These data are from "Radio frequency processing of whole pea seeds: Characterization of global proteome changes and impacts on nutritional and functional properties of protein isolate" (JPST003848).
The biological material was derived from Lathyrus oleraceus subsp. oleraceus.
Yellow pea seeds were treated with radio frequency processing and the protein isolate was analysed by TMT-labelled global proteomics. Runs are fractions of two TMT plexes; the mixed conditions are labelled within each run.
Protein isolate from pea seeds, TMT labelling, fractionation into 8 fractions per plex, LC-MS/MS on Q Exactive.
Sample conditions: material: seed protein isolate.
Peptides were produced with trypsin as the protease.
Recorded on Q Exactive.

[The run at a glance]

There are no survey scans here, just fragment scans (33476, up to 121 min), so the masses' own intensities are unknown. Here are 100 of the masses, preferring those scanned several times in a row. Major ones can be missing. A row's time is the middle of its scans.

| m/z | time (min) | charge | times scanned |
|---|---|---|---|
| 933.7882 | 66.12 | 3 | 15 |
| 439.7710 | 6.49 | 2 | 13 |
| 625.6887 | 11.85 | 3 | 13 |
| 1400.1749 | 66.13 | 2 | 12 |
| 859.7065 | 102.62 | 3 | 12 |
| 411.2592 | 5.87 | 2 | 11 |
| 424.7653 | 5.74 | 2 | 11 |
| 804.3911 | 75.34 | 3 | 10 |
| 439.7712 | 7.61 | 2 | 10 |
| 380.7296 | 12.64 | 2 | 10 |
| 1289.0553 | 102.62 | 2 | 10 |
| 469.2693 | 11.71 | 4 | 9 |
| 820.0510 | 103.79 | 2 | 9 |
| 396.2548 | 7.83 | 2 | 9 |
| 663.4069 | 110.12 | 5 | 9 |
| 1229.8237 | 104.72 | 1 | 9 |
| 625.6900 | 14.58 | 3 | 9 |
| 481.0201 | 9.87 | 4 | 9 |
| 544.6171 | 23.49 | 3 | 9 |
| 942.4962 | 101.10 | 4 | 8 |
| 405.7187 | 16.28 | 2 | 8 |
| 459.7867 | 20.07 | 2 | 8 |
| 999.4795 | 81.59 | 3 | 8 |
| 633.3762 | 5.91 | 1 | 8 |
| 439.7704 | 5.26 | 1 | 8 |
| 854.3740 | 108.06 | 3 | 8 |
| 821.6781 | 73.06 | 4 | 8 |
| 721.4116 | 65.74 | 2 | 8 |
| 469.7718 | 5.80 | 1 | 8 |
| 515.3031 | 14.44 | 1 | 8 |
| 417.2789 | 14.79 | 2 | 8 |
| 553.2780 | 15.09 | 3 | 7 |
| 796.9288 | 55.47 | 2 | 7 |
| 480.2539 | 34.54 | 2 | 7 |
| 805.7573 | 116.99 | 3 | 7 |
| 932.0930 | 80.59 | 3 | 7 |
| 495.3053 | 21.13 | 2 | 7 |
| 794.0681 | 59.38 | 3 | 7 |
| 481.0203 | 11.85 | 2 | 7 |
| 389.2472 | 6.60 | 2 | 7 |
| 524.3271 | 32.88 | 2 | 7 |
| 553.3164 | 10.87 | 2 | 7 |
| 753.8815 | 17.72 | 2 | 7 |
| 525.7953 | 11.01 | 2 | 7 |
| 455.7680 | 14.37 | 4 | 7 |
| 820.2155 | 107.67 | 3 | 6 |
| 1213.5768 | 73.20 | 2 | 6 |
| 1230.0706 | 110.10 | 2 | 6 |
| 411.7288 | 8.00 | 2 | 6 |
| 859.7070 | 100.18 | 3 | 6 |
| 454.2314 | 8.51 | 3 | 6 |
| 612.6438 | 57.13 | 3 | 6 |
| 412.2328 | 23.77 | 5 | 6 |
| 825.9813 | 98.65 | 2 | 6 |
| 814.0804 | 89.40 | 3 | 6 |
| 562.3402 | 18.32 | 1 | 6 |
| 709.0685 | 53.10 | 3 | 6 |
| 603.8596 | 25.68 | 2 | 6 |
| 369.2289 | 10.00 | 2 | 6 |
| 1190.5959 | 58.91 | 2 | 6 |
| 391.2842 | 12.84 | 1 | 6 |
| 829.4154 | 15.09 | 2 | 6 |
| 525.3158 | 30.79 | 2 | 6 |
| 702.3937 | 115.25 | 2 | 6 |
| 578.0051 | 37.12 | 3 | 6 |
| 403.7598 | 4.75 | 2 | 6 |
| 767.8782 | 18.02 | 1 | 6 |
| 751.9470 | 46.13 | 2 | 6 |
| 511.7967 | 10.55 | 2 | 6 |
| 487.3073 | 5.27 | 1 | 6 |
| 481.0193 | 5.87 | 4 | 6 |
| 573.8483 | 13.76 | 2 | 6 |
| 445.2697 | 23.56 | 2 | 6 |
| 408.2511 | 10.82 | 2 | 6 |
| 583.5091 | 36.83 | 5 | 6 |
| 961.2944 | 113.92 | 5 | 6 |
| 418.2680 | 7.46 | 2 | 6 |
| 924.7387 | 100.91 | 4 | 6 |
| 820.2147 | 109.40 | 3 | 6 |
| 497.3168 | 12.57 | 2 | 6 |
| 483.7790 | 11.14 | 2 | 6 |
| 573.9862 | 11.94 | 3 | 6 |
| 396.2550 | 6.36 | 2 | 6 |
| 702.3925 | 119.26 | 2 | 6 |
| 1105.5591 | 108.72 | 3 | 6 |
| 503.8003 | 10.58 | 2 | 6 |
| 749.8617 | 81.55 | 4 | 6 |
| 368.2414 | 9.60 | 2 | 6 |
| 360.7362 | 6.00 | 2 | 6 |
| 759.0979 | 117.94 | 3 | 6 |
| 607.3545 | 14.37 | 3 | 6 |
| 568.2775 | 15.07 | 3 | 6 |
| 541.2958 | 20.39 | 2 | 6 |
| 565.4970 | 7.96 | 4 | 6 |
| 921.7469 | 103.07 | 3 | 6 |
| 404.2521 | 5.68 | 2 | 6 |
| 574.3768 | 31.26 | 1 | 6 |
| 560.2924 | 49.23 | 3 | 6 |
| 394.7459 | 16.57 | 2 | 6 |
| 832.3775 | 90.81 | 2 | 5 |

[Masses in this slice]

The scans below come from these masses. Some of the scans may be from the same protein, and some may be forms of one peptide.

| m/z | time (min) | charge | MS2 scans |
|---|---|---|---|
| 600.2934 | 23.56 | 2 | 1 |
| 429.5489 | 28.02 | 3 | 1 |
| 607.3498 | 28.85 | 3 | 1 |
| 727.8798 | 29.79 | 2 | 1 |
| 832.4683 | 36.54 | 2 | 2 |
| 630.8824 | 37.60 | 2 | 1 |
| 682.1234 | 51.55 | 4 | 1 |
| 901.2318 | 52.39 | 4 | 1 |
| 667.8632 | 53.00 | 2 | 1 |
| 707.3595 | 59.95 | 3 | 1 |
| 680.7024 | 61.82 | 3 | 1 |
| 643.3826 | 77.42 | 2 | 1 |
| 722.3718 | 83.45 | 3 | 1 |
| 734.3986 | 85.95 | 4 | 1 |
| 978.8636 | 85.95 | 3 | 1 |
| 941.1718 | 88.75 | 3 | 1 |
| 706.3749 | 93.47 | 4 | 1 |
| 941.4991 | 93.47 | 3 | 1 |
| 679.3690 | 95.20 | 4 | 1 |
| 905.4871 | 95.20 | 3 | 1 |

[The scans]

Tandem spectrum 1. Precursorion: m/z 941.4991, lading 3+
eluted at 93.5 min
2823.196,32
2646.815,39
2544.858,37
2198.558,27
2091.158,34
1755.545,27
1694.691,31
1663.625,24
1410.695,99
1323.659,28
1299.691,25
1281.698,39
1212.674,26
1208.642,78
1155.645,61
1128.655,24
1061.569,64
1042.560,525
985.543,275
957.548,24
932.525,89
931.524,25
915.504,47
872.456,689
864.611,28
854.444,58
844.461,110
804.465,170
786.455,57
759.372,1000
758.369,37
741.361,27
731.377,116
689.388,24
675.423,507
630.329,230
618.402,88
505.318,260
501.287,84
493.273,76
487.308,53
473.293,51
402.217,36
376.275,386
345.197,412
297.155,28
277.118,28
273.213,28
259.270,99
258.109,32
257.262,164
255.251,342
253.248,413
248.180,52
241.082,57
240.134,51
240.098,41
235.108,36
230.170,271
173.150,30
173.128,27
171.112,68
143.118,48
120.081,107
Annotated peaks: y1 = 376.275, y2 = 505.318, y3 = 618.402, y4 = 675.423, y5 = 804.465, y6 = 932.525, y7 = 1061.569, y8 = 1208.642, y9 = 1323.659, y10 = 1410.695, b1 = 345.197, b2 = 402.217, b3 = 501.287, b4 = 630.329, b5 = 759.372, b6 = 872.456, b7 = 985.543, b8 = 1042.560, b9 = 1155.645, b10 = 1212.674, b11 = 1299.691, y2-H2O = 487.308, y5-H2O = 786.455, y6-NH3 = 915.504, b5-H2O = 741.361, b6-H2O = 854.444, b11-H2O = 1281.698, a3 = 473.293, a5 = 731.377, a6 = 844.461, a7 = 957.548, LG-CO internal = 143.118, LG internal = 171.112, EQ-H2O internal = 240.098, EQ internal = 258.109, FE internal = 277.118, immonium F = 120.081, whole tag = 230.170
Candidate peptides:
* (tmt)-N(deam)GVEEILGLGSLSDFEQEGLEK(tmt), probability 99%
Protein: Malate dehydrogenase (KIW84_044187, A0A9D5AQ33)

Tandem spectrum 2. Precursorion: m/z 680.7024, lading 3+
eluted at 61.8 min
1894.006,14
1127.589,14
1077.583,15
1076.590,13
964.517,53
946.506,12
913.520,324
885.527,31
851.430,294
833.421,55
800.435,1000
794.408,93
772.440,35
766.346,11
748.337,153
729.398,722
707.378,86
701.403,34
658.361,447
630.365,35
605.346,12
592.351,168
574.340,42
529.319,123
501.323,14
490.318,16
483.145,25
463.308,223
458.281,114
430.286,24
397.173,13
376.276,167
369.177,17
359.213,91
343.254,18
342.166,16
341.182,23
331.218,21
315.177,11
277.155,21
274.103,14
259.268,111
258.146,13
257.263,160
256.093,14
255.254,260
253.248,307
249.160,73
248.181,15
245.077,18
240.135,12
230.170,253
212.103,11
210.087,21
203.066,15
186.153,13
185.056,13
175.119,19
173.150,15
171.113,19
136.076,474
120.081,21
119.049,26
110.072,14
Annotated peaks: y1 = 376.276, y2 = 463.308, y3 = 592.351, y4 = 707.378, y5 = 794.408, y6 = 851.430, y7 = 964.517, y8 = 1127.589, b1 = 359.213, b2 = 458.281, b3 = 529.319, b4 = 658.361, b5 = 729.398, b6 = 800.435, b7 = 913.520, b8 = 1076.590, y3-H2O = 574.340, y6-H2O = 833.421, y7-H2O = 946.506, a1 = 331.218, a2 = 430.286, a3 = 501.323, a4 = 630.365, a5 = 701.403, a6 = 772.440, a7 = 885.527, VA internal = 171.113, SD-H2O internal = 185.056, SD internal = 203.066, LGS-H2O internal = 240.135, DE internal = 245.077, LY-CO internal = 249.160, LGS internal = 258.146, LY internal = 277.155, immonium Y = 136.076, whole tag = 230.170
Candidate peptides:
* (tmt)-EVAEAALYLGSDESK(tmt), probability 99%
Protein: Secoisolariciresinol dehydrogenase-like (KIW84_074374, A0A9D4VR44)

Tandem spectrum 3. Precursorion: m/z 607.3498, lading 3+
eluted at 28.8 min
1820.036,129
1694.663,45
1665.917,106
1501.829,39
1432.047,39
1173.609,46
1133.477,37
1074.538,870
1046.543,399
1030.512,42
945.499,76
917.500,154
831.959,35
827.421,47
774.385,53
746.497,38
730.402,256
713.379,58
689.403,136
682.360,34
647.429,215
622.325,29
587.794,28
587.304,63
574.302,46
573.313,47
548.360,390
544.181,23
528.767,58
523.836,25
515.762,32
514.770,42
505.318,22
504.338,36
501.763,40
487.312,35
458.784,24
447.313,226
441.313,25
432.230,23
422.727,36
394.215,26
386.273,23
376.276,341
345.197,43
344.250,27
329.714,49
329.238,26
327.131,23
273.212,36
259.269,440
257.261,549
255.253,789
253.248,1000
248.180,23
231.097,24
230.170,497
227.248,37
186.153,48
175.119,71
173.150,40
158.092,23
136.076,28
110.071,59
Annotated peaks: y1 = 376.276, y2 = 447.313, y3 = 548.360, y4 = 647.429, y5 = 746.497, b1 = 386.273, b4 = 730.402, b5++ = 394.215, b6++ = 422.727, b7 = 945.499, b8 = 1074.538, b9 = 1173.609, b9++ = 587.304, b4-NH3 = 713.379, b6-NH3 = 827.421, b8-H2O++ = 528.767, a7 = 917.500, a8 = 1046.543, precursor = 1820.036, whole tag = 230.170
Candidate peptides:
* (tmt)-RTQDGGTEVVTAK(tmt), probability 99%
Protein: Malate dehydrogenase (KIW84_044187, A0A9D5AQ33)

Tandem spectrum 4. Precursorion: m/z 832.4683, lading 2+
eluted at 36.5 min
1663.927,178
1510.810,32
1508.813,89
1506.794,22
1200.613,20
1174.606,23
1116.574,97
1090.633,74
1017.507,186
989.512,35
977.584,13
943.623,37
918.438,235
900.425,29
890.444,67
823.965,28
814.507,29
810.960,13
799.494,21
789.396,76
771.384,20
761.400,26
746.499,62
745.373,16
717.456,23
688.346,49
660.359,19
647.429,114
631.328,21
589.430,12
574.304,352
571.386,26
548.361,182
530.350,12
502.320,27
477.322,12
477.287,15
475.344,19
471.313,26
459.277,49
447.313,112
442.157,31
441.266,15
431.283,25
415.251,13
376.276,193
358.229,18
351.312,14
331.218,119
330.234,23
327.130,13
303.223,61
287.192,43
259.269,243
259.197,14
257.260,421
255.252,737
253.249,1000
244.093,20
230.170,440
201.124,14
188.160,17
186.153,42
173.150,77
Relative to scan 3, the neutral mass is about 156.11 Da lighter. The peaks in common include scan 3's y1, y2, y3, y4 and y5. Shifted by that mass: that scan's b4 to 574.304 (b3 here), b7 to 789.396 (b6 here), b8 to 918.438 (b7 here), b9 to 1017.507 (b8 here).
Annotated peaks: y1 = 376.276, y2 = 447.313, y3 = 548.361, y4 = 647.429, y5 = 746.499, y9 = 1090.633, b1 = 331.218, b2 = 459.277, b3 = 574.304, b4 = 631.328, b5 = 688.346, b6 = 789.396, b7 = 918.438, b8 = 1017.507, b9 = 1116.574, y3-H2O = 530.350, b2-H2O = 441.266, b6-H2O = 771.384, b7-H2O = 900.425, a1 = 303.223, a2 = 431.283, a6 = 761.400, a7 = 890.444, a8 = 989.512, precursor = 1663.927, whole tag = 230.170
Candidate peptides:
* (tmt)-TQDGGTEVVTAK(tmt), probability 99%
Protein: Malate dehydrogenase (KIW84_044187, A0A9D5AQ33)

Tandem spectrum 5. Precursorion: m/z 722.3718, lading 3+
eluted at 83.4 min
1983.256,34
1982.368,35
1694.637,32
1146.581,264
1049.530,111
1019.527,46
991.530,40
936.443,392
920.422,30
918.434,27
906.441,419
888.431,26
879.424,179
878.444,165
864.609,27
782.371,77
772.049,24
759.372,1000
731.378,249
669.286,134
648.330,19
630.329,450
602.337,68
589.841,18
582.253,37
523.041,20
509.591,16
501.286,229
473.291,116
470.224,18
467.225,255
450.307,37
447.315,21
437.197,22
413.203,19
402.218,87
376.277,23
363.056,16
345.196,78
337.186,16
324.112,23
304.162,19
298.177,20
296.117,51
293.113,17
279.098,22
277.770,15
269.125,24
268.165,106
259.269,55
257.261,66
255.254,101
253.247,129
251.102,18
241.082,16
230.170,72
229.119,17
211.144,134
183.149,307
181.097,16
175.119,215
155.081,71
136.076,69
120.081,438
Annotated peaks: y1 = 175.119, y2 = 304.162, y3 = 467.225, y4 = 582.253, y5 = 669.286, y6 = 782.371, y7 = 879.424, y8 = 936.443, y9 = 1049.530, y10 = 1146.581, b1 = 345.196, b2 = 402.218, b3 = 501.286, b4 = 630.329, b5 = 759.372, b6 = 906.441, b7 = 1019.527, y8-H2O = 918.434, b6-H2O = 888.431, a3 = 473.291, a4 = 602.337, a5 = 731.378, a6 = 878.444, a7 = 991.530, GP internal = 155.081, LP-CO internal = 183.149, LP internal = 211.144, VE internal = 229.119, DY-CO internal = 251.102, PLG internal = 268.165, DY internal = 279.098, YE internal = 293.113, PLS internal = 298.177, PLSD internal = 413.203, immonium F = 120.081, immonium Y = 136.076, whole tag = 230.170
Candidate peptides:
* (tmt)-DGVEEFLPLGPLSDYER, probability 99%
Protein: a variant or close relative of Malate dehydrogenase (KIW84_044187, A0A9D5AQ33)

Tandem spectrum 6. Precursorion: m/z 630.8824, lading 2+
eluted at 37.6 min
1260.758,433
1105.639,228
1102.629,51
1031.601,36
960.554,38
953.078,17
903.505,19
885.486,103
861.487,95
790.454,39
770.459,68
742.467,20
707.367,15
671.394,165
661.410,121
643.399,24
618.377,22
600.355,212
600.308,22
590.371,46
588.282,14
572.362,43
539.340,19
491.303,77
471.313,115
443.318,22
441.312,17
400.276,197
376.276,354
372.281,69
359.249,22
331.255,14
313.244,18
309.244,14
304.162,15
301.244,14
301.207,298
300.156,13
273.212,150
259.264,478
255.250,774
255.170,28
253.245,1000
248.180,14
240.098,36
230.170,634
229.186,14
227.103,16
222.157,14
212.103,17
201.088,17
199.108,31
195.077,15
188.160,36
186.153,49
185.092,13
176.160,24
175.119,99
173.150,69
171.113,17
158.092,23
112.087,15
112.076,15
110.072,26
Annotated peaks: y1 = 376.276, y2 = 491.303, y3 = 590.371, y4 = 661.410, y5 = 790.454, y6 = 861.487, y7 = 960.554, b1 = 301.207, b2 = 400.276, b3 = 471.313, b4 = 600.355, b5 = 671.394, b6 = 770.459, b7 = 885.486, y1-NH3 = 359.249, y3-H2O = 572.362, y4-H2O = 643.399, a1 = 273.212, a2 = 372.281, a3 = 443.318, a6 = 742.467, precursor = 1260.758, VAE internal = 300.156, whole tag = 230.170
Candidate peptides:
* (tmt)-AVAEAVDK(tmt), probability 99%
Protein: DnaJ protein erdj2a (KIW84_013843, A0A9D5BL94)

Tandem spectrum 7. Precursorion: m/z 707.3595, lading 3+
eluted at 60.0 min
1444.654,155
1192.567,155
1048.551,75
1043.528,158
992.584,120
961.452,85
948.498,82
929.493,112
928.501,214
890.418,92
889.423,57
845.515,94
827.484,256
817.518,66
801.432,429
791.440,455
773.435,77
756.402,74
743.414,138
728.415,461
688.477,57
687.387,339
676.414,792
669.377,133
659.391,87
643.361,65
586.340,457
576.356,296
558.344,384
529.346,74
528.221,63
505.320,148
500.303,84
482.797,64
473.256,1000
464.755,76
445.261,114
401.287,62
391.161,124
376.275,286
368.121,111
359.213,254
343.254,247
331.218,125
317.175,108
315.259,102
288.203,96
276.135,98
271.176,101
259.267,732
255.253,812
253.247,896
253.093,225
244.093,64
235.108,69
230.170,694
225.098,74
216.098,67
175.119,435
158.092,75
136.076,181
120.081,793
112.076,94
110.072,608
Annotated peaks: y1 = 175.119, y2 = 288.203, y3 = 401.287, y4 = 529.346, y5 = 676.414, y6 = 791.440, y7 = 928.501, y7++ = 464.755, y8 = 1043.528, b1 = 359.213, b2 = 473.256, b3 = 586.340, b4 = 687.387, b5 = 801.432, b6 = 948.498, b8 = 1192.567, b10 = 1444.654, y1-NH3 = 158.092, y2-NH3 = 271.176, y5-NH3 = 659.391, y6-H2O = 773.435, b4-H2O = 669.377, a1 = 331.218, a2 = 445.261, a3 = 558.344, TN internal = 216.098, DH-CO internal = 225.098, DH internal = 253.093, FQ internal = 276.135, DHD internal = 368.121, NFE internal = 391.161, HDFQ internal = 528.221, immonium H = 110.072, immonium F = 120.081, whole tag = 230.170
Candidate peptides:
* (tmt)-ENITNFEDHDFQILR, probability 99%
Protein: V-type proton ATPase subunit H (KIW84_042760, A0A9D5AQX7)

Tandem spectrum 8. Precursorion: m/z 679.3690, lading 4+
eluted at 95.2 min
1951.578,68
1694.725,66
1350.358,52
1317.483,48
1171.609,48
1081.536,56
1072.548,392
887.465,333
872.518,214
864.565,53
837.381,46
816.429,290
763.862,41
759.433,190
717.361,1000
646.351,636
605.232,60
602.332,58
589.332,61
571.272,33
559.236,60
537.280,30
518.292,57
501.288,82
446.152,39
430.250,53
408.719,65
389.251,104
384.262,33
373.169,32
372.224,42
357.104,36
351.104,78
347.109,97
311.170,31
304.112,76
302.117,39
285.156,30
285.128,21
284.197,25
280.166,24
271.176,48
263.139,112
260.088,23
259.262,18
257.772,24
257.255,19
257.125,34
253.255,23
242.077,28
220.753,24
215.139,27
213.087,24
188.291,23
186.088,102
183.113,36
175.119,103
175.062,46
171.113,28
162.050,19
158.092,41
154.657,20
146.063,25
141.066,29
Annotated peaks: y1 = 175.119, y3 = 389.251, y4 = 518.292, y5 = 589.332, y6 = 646.351, y7 = 759.433, y8 = 872.518, b2 = 430.250, b3 = 501.288, b4 = 602.332, b5 = 717.361, b6 = 816.429, b7 = 887.465, b9 = 1072.548, b10 = 1171.609, y1-NH3 = 158.092, y2-NH3 = 271.176, y3-NH3 = 372.224, VA internal = 171.113, AN internal = 186.088, TL internal = 215.139, DGS-H2O internal = 242.077, ANA internal = 257.125, DGS internal = 260.088, AVL internal = 284.197, VAN internal = 285.156, LDGS internal = 373.169
Candidate peptides:
* (tmt)-AEATDVANAVLDGSDAILLGAETLR, probability 99%
Protein: Pyruvate kinase (KIW84_062138, A0A9D4W506)

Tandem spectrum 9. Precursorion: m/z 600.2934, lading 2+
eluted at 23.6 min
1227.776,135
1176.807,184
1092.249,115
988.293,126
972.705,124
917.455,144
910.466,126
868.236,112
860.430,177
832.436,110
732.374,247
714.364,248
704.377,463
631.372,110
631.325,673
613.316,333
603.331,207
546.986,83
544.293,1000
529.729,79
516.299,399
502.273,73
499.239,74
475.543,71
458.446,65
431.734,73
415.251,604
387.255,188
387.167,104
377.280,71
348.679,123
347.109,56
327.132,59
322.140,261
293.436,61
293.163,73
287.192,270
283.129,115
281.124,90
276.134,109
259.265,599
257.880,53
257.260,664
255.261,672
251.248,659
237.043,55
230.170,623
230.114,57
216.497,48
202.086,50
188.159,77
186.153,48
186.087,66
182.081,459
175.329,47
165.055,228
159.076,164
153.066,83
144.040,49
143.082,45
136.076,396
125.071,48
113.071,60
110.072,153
Annotated peaks: y1 = 182.081, y2 = 283.129, b1 = 287.192, b2 = 415.251, b3 = 544.293, b4 = 631.325, b5 = 732.374, b6 = 860.430, b7 = 917.455, y3-H2O = 322.140, b4-H2O = 613.316, b5-H2O = 714.364, a2 = 387.255, a3 = 516.299, a4 = 603.331, a5 = 704.377, a6 = 832.436, GT internal = 159.076, QG internal = 186.087, TQ internal = 230.114, immonium Y = 136.076, whole tag = 230.170
Candidate peptides:
* (tmt)-GQESTQGTY, probability 99%
Protein: Oleosin (KIW84_050867, A0A9D4WKG4)

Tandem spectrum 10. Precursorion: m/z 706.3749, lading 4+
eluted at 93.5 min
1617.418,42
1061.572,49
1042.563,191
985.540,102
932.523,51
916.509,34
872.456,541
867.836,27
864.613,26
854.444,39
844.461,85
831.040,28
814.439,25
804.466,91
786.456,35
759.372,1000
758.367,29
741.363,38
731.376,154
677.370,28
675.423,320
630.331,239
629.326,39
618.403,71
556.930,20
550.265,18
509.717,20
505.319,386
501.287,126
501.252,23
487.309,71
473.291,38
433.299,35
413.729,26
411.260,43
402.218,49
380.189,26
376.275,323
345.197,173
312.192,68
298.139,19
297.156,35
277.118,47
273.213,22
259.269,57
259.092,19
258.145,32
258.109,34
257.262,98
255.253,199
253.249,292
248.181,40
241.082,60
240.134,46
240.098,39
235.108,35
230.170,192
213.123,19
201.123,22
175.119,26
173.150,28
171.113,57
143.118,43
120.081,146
Same neutral mass as scan 1, in a different charge state and at about the same time. Recurring here: scan 1's b8, y1, y2, y3, y4, y5, y6 and y7.
Annotated peaks: y1 = 376.275, y2 = 505.319, y3 = 618.403, y4 = 675.423, y5 = 804.466, y6 = 932.523, y7 = 1061.572, b1 = 345.197, b2 = 402.218, b3 = 501.287, b4 = 630.331, b5 = 759.372, b6 = 872.456, b7 = 985.540, b8 = 1042.563, y2-H2O = 487.309, y5-H2O = 786.456, b5-H2O = 741.363, b6-H2O = 854.444, a3 = 473.291, a5 = 731.376, a6 = 844.461, LG-CO internal = 143.118, LG internal = 171.113, SL internal = 201.123, EQ-H2O internal = 240.098, LGS-H2O internal = 240.134, EE-H2O internal = 241.082, EQ internal = 258.109, LGS internal = 258.145, EE internal = 259.092, FE internal = 277.118, immonium F = 120.081, whole tag = 230.170
Candidate peptides:
* (tmt)-N(deam)GVEEILGLGSLSDFEQEGLEK(tmt), probability 99%
Protein: Malate dehydrogenase (KIW84_044187, A0A9D5AQ33)

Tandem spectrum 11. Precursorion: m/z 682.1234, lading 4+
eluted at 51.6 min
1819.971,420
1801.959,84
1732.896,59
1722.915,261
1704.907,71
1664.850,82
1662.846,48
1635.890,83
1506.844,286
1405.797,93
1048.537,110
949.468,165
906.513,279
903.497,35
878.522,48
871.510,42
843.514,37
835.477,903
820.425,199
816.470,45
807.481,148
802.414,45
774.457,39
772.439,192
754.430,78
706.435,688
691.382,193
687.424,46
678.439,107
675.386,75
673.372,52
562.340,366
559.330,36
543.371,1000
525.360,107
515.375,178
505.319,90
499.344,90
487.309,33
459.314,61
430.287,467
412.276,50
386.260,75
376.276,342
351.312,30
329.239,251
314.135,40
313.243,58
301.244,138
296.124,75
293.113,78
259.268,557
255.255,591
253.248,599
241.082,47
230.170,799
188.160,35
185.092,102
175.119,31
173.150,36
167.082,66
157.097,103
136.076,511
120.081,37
Annotated peaks: y1 = 376.276, y2 = 505.319, y3 = 562.340, y4 = 691.382, y5 = 820.425, y6 = 949.468, y7 = 1048.537, y8 = 1405.797, y9 = 1506.844, y10 = 1635.890, y11 = 1722.915, y12 = 1819.971, b1 = 329.239, b2 = 430.287, b3 = 543.371, b4 = 706.435, b5 = 835.477, b6 = 906.513, y2-H2O = 487.309, y4-H2O = 673.372, y5-H2O = 802.414, y11-H2O = 1704.907, y12-H2O = 1801.959, b2-H2O = 412.276, b3-H2O = 525.360, a1 = 301.244, a3 = 515.375, a4 = 678.439, a5 = 807.481, a6 = 878.522, PS-CO internal = 157.097, PS-H2O internal = 167.082, PS internal = 185.092, YE internal = 293.113, PSE-H2O internal = 296.124, PSE internal = 314.135, TK(tmt) internal = 459.314, SETK(tmt) internal = 675.386, ETK(tmt)V internal = 687.424, PSETK(tmt) internal = 772.439, PSETK(tmt)V internal = 871.510, immonium Y = 136.076, whole tag = 230.170
Candidate peptides:
* (tmt)-VTLYEAPSETK(tmt)VEEEGEK(tmt), probability 99%
Protein: Dehydrin (KIW84_050139, A0A9D5AE83)

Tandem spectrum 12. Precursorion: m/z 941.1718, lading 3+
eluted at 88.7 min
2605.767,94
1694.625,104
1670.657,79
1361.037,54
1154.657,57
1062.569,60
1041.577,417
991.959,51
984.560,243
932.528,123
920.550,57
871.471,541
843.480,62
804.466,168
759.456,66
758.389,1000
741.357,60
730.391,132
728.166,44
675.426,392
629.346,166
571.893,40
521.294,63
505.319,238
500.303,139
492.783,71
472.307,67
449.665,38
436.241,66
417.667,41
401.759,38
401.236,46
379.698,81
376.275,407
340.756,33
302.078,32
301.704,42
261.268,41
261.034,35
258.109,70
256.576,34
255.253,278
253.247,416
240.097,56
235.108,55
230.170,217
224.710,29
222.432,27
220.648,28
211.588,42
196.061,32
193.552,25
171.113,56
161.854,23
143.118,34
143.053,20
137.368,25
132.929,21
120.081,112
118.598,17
Compared with scan 10, the neutral mass is about 0.98 Da lighter. Recurring here: that scan's y1, y2, y4, y5 and y6. Moved by the same mass: scan 10's b2 to 401.236, b3 to 500.303, b4 to 629.346, b5 to 758.389, b6 to 871.471.
Annotated peaks: y1 = 376.275, y2 = 505.319, y4 = 675.426, y5 = 804.466, y6 = 932.528, b2 = 401.236, b3 = 500.303, b4 = 629.346, b5 = 758.389, b6 = 871.471, b7 = 984.560, b8 = 1041.577, b9 = 1154.657, b5-NH3 = 741.357, a3 = 472.307, a5 = 730.391, a6 = 843.480, LG-CO internal = 143.118, LG internal = 171.113, EQ-H2O internal = 240.097, EQ internal = 258.109, immonium F = 120.081, whole tag = 230.170
Candidate peptides:
* (tmt)-NGVEEILGLGSLSDFEQEGLEK(tmt), probability 99%
Protein: Malate dehydrogenase (KIW84_044187, A0A9D5AQ33)

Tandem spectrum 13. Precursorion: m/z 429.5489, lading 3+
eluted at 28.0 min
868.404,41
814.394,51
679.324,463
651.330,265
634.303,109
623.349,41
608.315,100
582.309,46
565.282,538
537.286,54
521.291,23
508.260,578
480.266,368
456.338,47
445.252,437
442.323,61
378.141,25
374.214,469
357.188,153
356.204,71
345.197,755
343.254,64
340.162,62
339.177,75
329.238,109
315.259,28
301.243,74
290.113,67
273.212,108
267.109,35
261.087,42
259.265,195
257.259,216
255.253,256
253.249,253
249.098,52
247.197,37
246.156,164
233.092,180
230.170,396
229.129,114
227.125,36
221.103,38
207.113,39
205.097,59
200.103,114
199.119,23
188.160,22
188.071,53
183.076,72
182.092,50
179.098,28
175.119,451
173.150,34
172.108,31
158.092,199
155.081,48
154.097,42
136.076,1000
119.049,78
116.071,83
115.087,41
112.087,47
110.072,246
Annotated peaks: y1 = 175.119, y2 = 246.156, y3 = 374.214, y4 = 445.252, y5 = 608.315, b1 = 345.197, b2 = 508.260, b3 = 565.282, b4 = 679.324, y1-NH3 = 158.092, y2-NH3 = 229.129, y3-H2O = 356.204, y3-NH3 = 357.188, y3-NH3++ = 179.098, a2 = 480.266, a3 = 537.286, a4 = 651.330, AQ-CO internal = 172.108, AQ internal = 200.103, immonium R-NH3 = 112.087, immonium Y = 136.076, whole tag = 230.170
Candidate peptides:
* (tmt)-DYGNYAQAR, probability 99%
Protein: Oleosin (KIW84_050867, A0A9D4WKG4)

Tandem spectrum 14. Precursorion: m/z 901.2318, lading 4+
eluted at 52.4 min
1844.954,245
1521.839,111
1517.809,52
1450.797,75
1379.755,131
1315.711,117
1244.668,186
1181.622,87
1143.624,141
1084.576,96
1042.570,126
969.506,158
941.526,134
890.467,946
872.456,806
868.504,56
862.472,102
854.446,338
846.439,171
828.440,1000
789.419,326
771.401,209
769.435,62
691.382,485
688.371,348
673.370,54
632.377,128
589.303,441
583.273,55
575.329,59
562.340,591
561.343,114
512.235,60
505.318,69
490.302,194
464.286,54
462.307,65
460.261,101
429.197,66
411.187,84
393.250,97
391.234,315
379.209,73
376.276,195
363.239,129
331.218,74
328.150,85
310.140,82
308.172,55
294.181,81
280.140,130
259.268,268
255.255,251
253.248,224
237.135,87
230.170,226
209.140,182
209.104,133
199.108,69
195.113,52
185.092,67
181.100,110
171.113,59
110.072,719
Annotated peaks: y1 = 376.276, y2 = 505.318, y3 = 562.340, y4 = 691.382, y5 = 828.440, y6 = 941.526, y7 = 1042.570, y8 = 1143.624, y9 = 1244.668, y10 = 1315.711, y12 = 1517.809, y15 = 1844.954, b1 = 331.218, b2 = 460.261, b3 = 589.303, b4 = 688.371, b5 = 789.419, b6 = 890.467, b8 = 1084.576, b9 = 1181.622, b11 = 1379.755, b12 = 1450.797, b13 = 1521.839, y4-H2O = 673.370, b5-H2O = 771.401, b7-H2O = 969.506, a6 = 862.472, VA internal = 171.113, PP internal = 195.113, TP internal = 199.108, AH internal = 209.104, HV-CO internal = 209.140, HV internal = 237.135, AAH internal = 280.140, PPV internal = 294.181, AHV internal = 308.172, PTE-H2O internal = 310.140, PTE internal = 328.150, VAAH internal = 379.209, PPPV internal = 391.234, PPVV internal = 393.250, PTET internal = 429.197, PPVVA internal = 464.286, PPPVV internal = 490.302, PPPVVA internal = 561.343, PVVAAH internal = 575.329, immonium H = 110.072, whole tag = 230.170
Candidate peptides:
* (tmt)-TEEVTTPPPVVAAHVPTETTATTTIHEGEK(tmt), probability 99%
Protein: Dehydrin (KIW84_050139, A0A9D5AE83)

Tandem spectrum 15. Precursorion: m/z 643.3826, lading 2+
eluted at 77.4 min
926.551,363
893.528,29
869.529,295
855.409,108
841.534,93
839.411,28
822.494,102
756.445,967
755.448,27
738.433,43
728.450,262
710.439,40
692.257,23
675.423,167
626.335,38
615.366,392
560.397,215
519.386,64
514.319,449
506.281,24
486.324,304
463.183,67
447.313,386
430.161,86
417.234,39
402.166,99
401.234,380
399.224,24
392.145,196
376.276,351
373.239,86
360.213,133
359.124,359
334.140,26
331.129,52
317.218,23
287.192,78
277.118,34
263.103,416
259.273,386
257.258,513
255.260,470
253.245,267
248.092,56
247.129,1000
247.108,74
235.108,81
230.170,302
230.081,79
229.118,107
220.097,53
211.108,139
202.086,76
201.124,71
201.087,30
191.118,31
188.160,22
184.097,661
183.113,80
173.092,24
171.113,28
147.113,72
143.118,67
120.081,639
Annotated peaks: y1 = 376.276, y2 = 447.313, y3 = 560.397, y4 = 675.423, y5 = 822.494, immonium F = 120.081, whole tag = 230.170
Candidate peptides:
* (tmt)-FSFDIAK(tmt), probability 75%
* other, probability 25%
Protein: Bromodomain associated domain-containing protein (KIW84_053180, A0A9D4WQV3), if the peptide is right

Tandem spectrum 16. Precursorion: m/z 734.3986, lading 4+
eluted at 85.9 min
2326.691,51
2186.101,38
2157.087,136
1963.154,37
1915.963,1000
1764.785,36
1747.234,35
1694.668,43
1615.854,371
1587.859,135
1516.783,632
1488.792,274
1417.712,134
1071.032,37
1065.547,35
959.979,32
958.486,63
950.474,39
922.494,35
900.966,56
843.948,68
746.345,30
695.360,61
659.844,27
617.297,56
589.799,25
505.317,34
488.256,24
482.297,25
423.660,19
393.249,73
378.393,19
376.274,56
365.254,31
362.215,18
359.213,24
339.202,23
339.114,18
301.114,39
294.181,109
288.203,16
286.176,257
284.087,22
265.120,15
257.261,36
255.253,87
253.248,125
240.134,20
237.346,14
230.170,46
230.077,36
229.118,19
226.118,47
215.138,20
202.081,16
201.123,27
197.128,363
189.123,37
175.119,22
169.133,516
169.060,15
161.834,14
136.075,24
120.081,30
Annotated peaks: y2 = 189.123, y3 = 286.176, y5 = 482.297, b1 = 359.213, b2 = 488.256, b3 = 617.297, b4 = 746.345, b7++ = 589.799, b10 = 1417.712, b11 = 1516.783, b12 = 1615.854, b13++ = 843.948, b14++ = 900.966, b15 = 1915.963, b15++ = 958.486, b17-NH3++ = 1071.032, a11 = 1488.792, a12 = 1587.859, VP-CO internal = 169.133, VP internal = 197.128, DI-CO internal = 201.123, ND-CO internal = 202.081, DI internal = 229.118, ND internal = 230.077, PAA internal = 240.134, PVP internal = 294.181, AND internal = 301.114, PAAV internal = 339.202, VPVP internal = 393.249, immonium Y = 136.075, whole tag = 230.170
Candidate peptides:
* (tmt)-EEEEYIRPAAVVANDIEVPVPVPVA, probability 99%
Protein: 40S ribosomal protein S3-3, variant 2 (KIW84_063434, A0A9D4W8Y6)

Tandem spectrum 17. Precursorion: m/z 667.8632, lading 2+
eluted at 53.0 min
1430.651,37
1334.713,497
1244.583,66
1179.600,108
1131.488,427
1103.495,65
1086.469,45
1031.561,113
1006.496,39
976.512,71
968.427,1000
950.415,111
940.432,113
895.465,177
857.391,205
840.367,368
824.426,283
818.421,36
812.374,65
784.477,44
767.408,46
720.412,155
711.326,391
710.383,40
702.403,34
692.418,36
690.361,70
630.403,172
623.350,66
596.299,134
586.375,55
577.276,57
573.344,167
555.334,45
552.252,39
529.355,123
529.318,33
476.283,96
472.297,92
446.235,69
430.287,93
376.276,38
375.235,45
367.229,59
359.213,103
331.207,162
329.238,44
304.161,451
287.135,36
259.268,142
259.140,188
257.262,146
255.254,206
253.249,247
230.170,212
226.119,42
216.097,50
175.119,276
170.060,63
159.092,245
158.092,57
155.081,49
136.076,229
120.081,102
Annotated peaks: y1 = 175.119, y2 = 304.161, y8 = 976.512, b1 = 359.213, b2 = 472.297, b3 = 573.344, b4 = 720.412, b7 = 1031.561, y1-NH3 = 158.092, y2-NH3 = 287.135, b3-H2O = 555.334, b4-H2O = 702.403, a4 = 692.418, precursor = 1334.713, immonium F = 120.081, whole tag = 230.170
Candidate peptides:
* (tmt)-ELTFPVDER, probability 99%
Protein: Argonaute 1 (KIW84_013449, A0A9D5BKD1)
Looks chimeric with: (tmt)-VTVTPGATDDQIMDGVR/3 at m/z 668.68, with y3 = 331.207, b2 = 430.287, y4 = 446.235, b3 = 529.355, y5 = 577.276, b4 = 630.403, y6 = 690.361, b6 = 784.477, y7 = 818.421

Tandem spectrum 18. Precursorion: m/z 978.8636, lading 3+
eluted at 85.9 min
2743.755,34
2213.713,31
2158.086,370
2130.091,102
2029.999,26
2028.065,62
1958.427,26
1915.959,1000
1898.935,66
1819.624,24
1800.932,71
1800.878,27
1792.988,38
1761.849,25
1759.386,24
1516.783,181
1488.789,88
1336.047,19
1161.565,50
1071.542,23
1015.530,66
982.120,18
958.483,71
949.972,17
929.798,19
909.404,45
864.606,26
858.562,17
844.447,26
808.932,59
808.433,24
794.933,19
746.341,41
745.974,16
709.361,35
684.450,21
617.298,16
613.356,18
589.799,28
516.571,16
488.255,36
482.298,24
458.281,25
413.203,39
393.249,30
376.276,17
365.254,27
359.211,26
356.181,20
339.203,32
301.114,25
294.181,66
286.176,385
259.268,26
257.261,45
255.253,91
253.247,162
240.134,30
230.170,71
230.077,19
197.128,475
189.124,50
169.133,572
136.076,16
The same neutral mass as scan 16, in a different charge state and at about the same time. The peaks in common include scan 16's b4, b7++, b11, b15, b15++, y2, y3 and y5.
Annotated peaks: y2 = 189.124, y3 = 286.176, y5 = 482.298, b1 = 359.211, b2 = 488.255, b3 = 617.298, b4 = 746.341, b5 = 909.404, b7++ = 589.799, b10++ = 709.361, b11 = 1516.783, b12++ = 808.433, b14 = 1800.932, b15 = 1915.959, b15++ = 958.483, b17 = 2158.086, b7-NH3 = 1161.565, b15-NH3 = 1898.935, b15-NH3++ = 949.972, a11 = 1488.789, a17 = 2130.091, VP-CO internal = 169.133, VP internal = 197.128, ND internal = 230.077, PAA internal = 240.134, PVP internal = 294.181, AND internal = 301.114, PAAV internal = 339.203, VPVP internal = 393.249, immonium Y = 136.076, whole tag = 230.170
Candidate peptides:
* (tmt)-EEEEYIRPAAVVANDIEVPVPVPVA, probability 99%
Protein: 40S ribosomal protein S3-3, variant 2 (KIW84_063434, A0A9D4W8Y6)

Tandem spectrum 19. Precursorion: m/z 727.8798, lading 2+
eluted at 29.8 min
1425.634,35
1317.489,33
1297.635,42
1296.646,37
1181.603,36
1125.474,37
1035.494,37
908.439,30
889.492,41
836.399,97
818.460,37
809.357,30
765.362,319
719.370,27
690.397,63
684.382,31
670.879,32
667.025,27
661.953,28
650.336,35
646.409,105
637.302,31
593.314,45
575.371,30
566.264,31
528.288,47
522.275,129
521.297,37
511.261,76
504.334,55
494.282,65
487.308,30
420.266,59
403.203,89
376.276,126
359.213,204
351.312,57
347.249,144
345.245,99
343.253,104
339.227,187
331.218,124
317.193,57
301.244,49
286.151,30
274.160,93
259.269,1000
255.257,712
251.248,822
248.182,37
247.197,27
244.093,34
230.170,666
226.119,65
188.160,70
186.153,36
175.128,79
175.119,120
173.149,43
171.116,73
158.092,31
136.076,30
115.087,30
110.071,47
Annotated peaks: nothing assigned
Candidate peptides: none found

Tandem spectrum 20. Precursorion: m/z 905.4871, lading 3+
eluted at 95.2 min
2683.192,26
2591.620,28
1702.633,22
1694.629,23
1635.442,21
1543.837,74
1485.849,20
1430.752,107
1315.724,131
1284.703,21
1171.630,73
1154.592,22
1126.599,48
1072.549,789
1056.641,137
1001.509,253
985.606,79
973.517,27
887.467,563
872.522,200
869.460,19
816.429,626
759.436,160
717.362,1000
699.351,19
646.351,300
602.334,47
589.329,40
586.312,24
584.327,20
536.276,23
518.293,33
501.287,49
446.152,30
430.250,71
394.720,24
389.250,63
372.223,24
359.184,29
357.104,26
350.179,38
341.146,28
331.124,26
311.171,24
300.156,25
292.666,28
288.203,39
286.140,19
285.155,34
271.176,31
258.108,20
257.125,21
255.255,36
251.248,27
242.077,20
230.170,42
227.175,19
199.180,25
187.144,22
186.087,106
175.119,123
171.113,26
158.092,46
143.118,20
The same neutral mass as scan 8, at another charge and at about the same time. Recurring here: scan 8's b9, y1, y3, y4, y5, y6, y7 and y8.
Annotated peaks: y1 = 175.119, y2 = 288.203, y3 = 389.250, y4 = 518.293, y5 = 589.329, y6 = 646.351, y7 = 759.436, y8 = 872.522, y9 = 985.606, y10 = 1056.641, y13 = 1315.724, y14 = 1430.752, y15 = 1543.837, b2 = 430.250, b3 = 501.287, b4 = 602.334, b5 = 717.362, b6 = 816.429, b7 = 887.467, b8 = 1001.509, b9 = 1072.549, b11 = 1284.703, y1-NH3 = 158.092, y2-NH3 = 271.176, y3-NH3 = 372.223, b4-H2O = 584.327, b5-H2O = 699.351, b7-H2O = 869.460, b10-NH3 = 1154.592, a8 = 973.517, VA-CO internal = 143.118, VA internal = 171.113, AN internal = 186.087, IL-CO internal = 199.180, IL internal = 227.175, ANA internal = 257.125, GAE internal = 258.108, VAN internal = 285.155, DVA internal = 286.140, DAI internal = 300.156, GSDA internal = 331.124, whole tag = 230.170
Candidate peptides:
* (tmt)-AEATDVANAVLDGSDAILLGAETLR, probability 99%
Protein: Pyruvate kinase (KIW84_062138, A0A9D4W506)

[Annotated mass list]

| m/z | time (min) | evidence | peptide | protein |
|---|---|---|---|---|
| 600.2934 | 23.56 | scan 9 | (tmt)-GQESTQGTY | Oleosin (A0A9D4WKG4) |
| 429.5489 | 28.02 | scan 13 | (tmt)-DYGNYAQAR | Oleosin (A0A9D4WKG4) |
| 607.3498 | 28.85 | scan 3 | (tmt)-RTQDGGTEVVTAK(tmt) | Malate dehydrogenase (A0A9D5AQ33) |
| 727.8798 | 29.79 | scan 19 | unassigned | - |
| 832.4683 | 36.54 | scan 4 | (tmt)-TQDGGTEVVTAK(tmt) | Malate dehydrogenase (A0A9D5AQ33) |
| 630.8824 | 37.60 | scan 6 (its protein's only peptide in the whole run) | (tmt)-AVAEAVDK(tmt) | DnaJ protein erdj2a (A0A9D5BL94) (rests on one peptide) |
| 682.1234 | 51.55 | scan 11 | (tmt)-VTLYEAPSETK(tmt)VEEEGEK(tmt) | Dehydrin (A0A9D5AE83) |
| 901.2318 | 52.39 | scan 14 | (tmt)-TEEVTTPPPVVAAHVPTETTATTTIHEGEK(tmt) | Dehydrin (A0A9D5AE83) |
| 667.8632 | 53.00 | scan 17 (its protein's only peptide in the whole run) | (tmt)-ELTFPVDER | Argonaute 1 (A0A9D5BKD1) (rests on one peptide) |
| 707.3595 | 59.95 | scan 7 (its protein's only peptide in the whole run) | (tmt)-ENITNFEDHDFQILR | V-type proton ATPase subunit H (A0A9D5AQX7) (rests on one peptide) |
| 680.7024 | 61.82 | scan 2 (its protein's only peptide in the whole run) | (tmt)-EVAEAALYLGSDESK(tmt) | Secoisolariciresinol dehydrogenase-like (A0A9D4VR44) (rests on one peptide) |
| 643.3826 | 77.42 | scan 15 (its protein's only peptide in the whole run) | (tmt)-FSFDIAK(tmt) (uncertain) | Bromodomain associated domain-containing protein (A0A9D4WQV3), if the peptide is right (rests on one peptide) |
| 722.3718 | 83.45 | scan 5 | (tmt)-DGVEEFLPLGPLSDYER | a variant or close relative of Malate dehydrogenase (A0A9D5AQ33) |
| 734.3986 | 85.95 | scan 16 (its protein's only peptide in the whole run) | (tmt)-EEEEYIRPAAVVANDIEVPVPVPVA | 40S ribosomal protein S3-3, variant 2 (A0A9D4W8Y6) (rests on one peptide) |
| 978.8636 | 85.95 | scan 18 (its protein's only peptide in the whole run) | (tmt)-EEEEYIRPAAVVANDIEVPVPVPVA | 40S ribosomal protein S3-3, variant 2 (A0A9D4W8Y6) (rests on one peptide) |
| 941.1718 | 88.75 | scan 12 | (tmt)-NGVEEILGLGSLSDFEQEGLEK(tmt) | Malate dehydrogenase (A0A9D5AQ33) |
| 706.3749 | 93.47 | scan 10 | (tmt)-N(deam)GVEEILGLGSLSDFEQEGLEK(tmt) | Malate dehydrogenase (A0A9D5AQ33) |
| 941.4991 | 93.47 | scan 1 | (tmt)-N(deam)GVEEILGLGSLSDFEQEGLEK(tmt) | Malate dehydrogenase (A0A9D5AQ33) |
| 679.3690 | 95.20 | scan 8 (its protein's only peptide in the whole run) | (tmt)-AEATDVANAVLDGSDAILLGAETLR | Pyruvate kinase (A0A9D4W506) (rests on one peptide) |
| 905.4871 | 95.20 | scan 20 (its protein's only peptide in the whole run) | (tmt)-AEATDVANAVLDGSDAILLGAETLR | Pyruvate kinase (A0A9D4W506) (rests on one peptide) |

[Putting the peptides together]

- Scans 1, 3, 4, 5, 10 and 12: 4 peptides of Malate dehydrogenase (KIW84_044187, A0A9D5AQ33) or of its close relatives.
- Scans 9 and 13: 2 peptides of Oleosin (KIW84_050867, A0A9D4WKG4). These scans cover residues 141-158 of its 158 residues.
- Scans 11 and 14: 2 peptides of Dehydrin (KIW84_050139, A0A9D5AE83). These scans cover residues 56-73 and 152-181 of its 216 residues.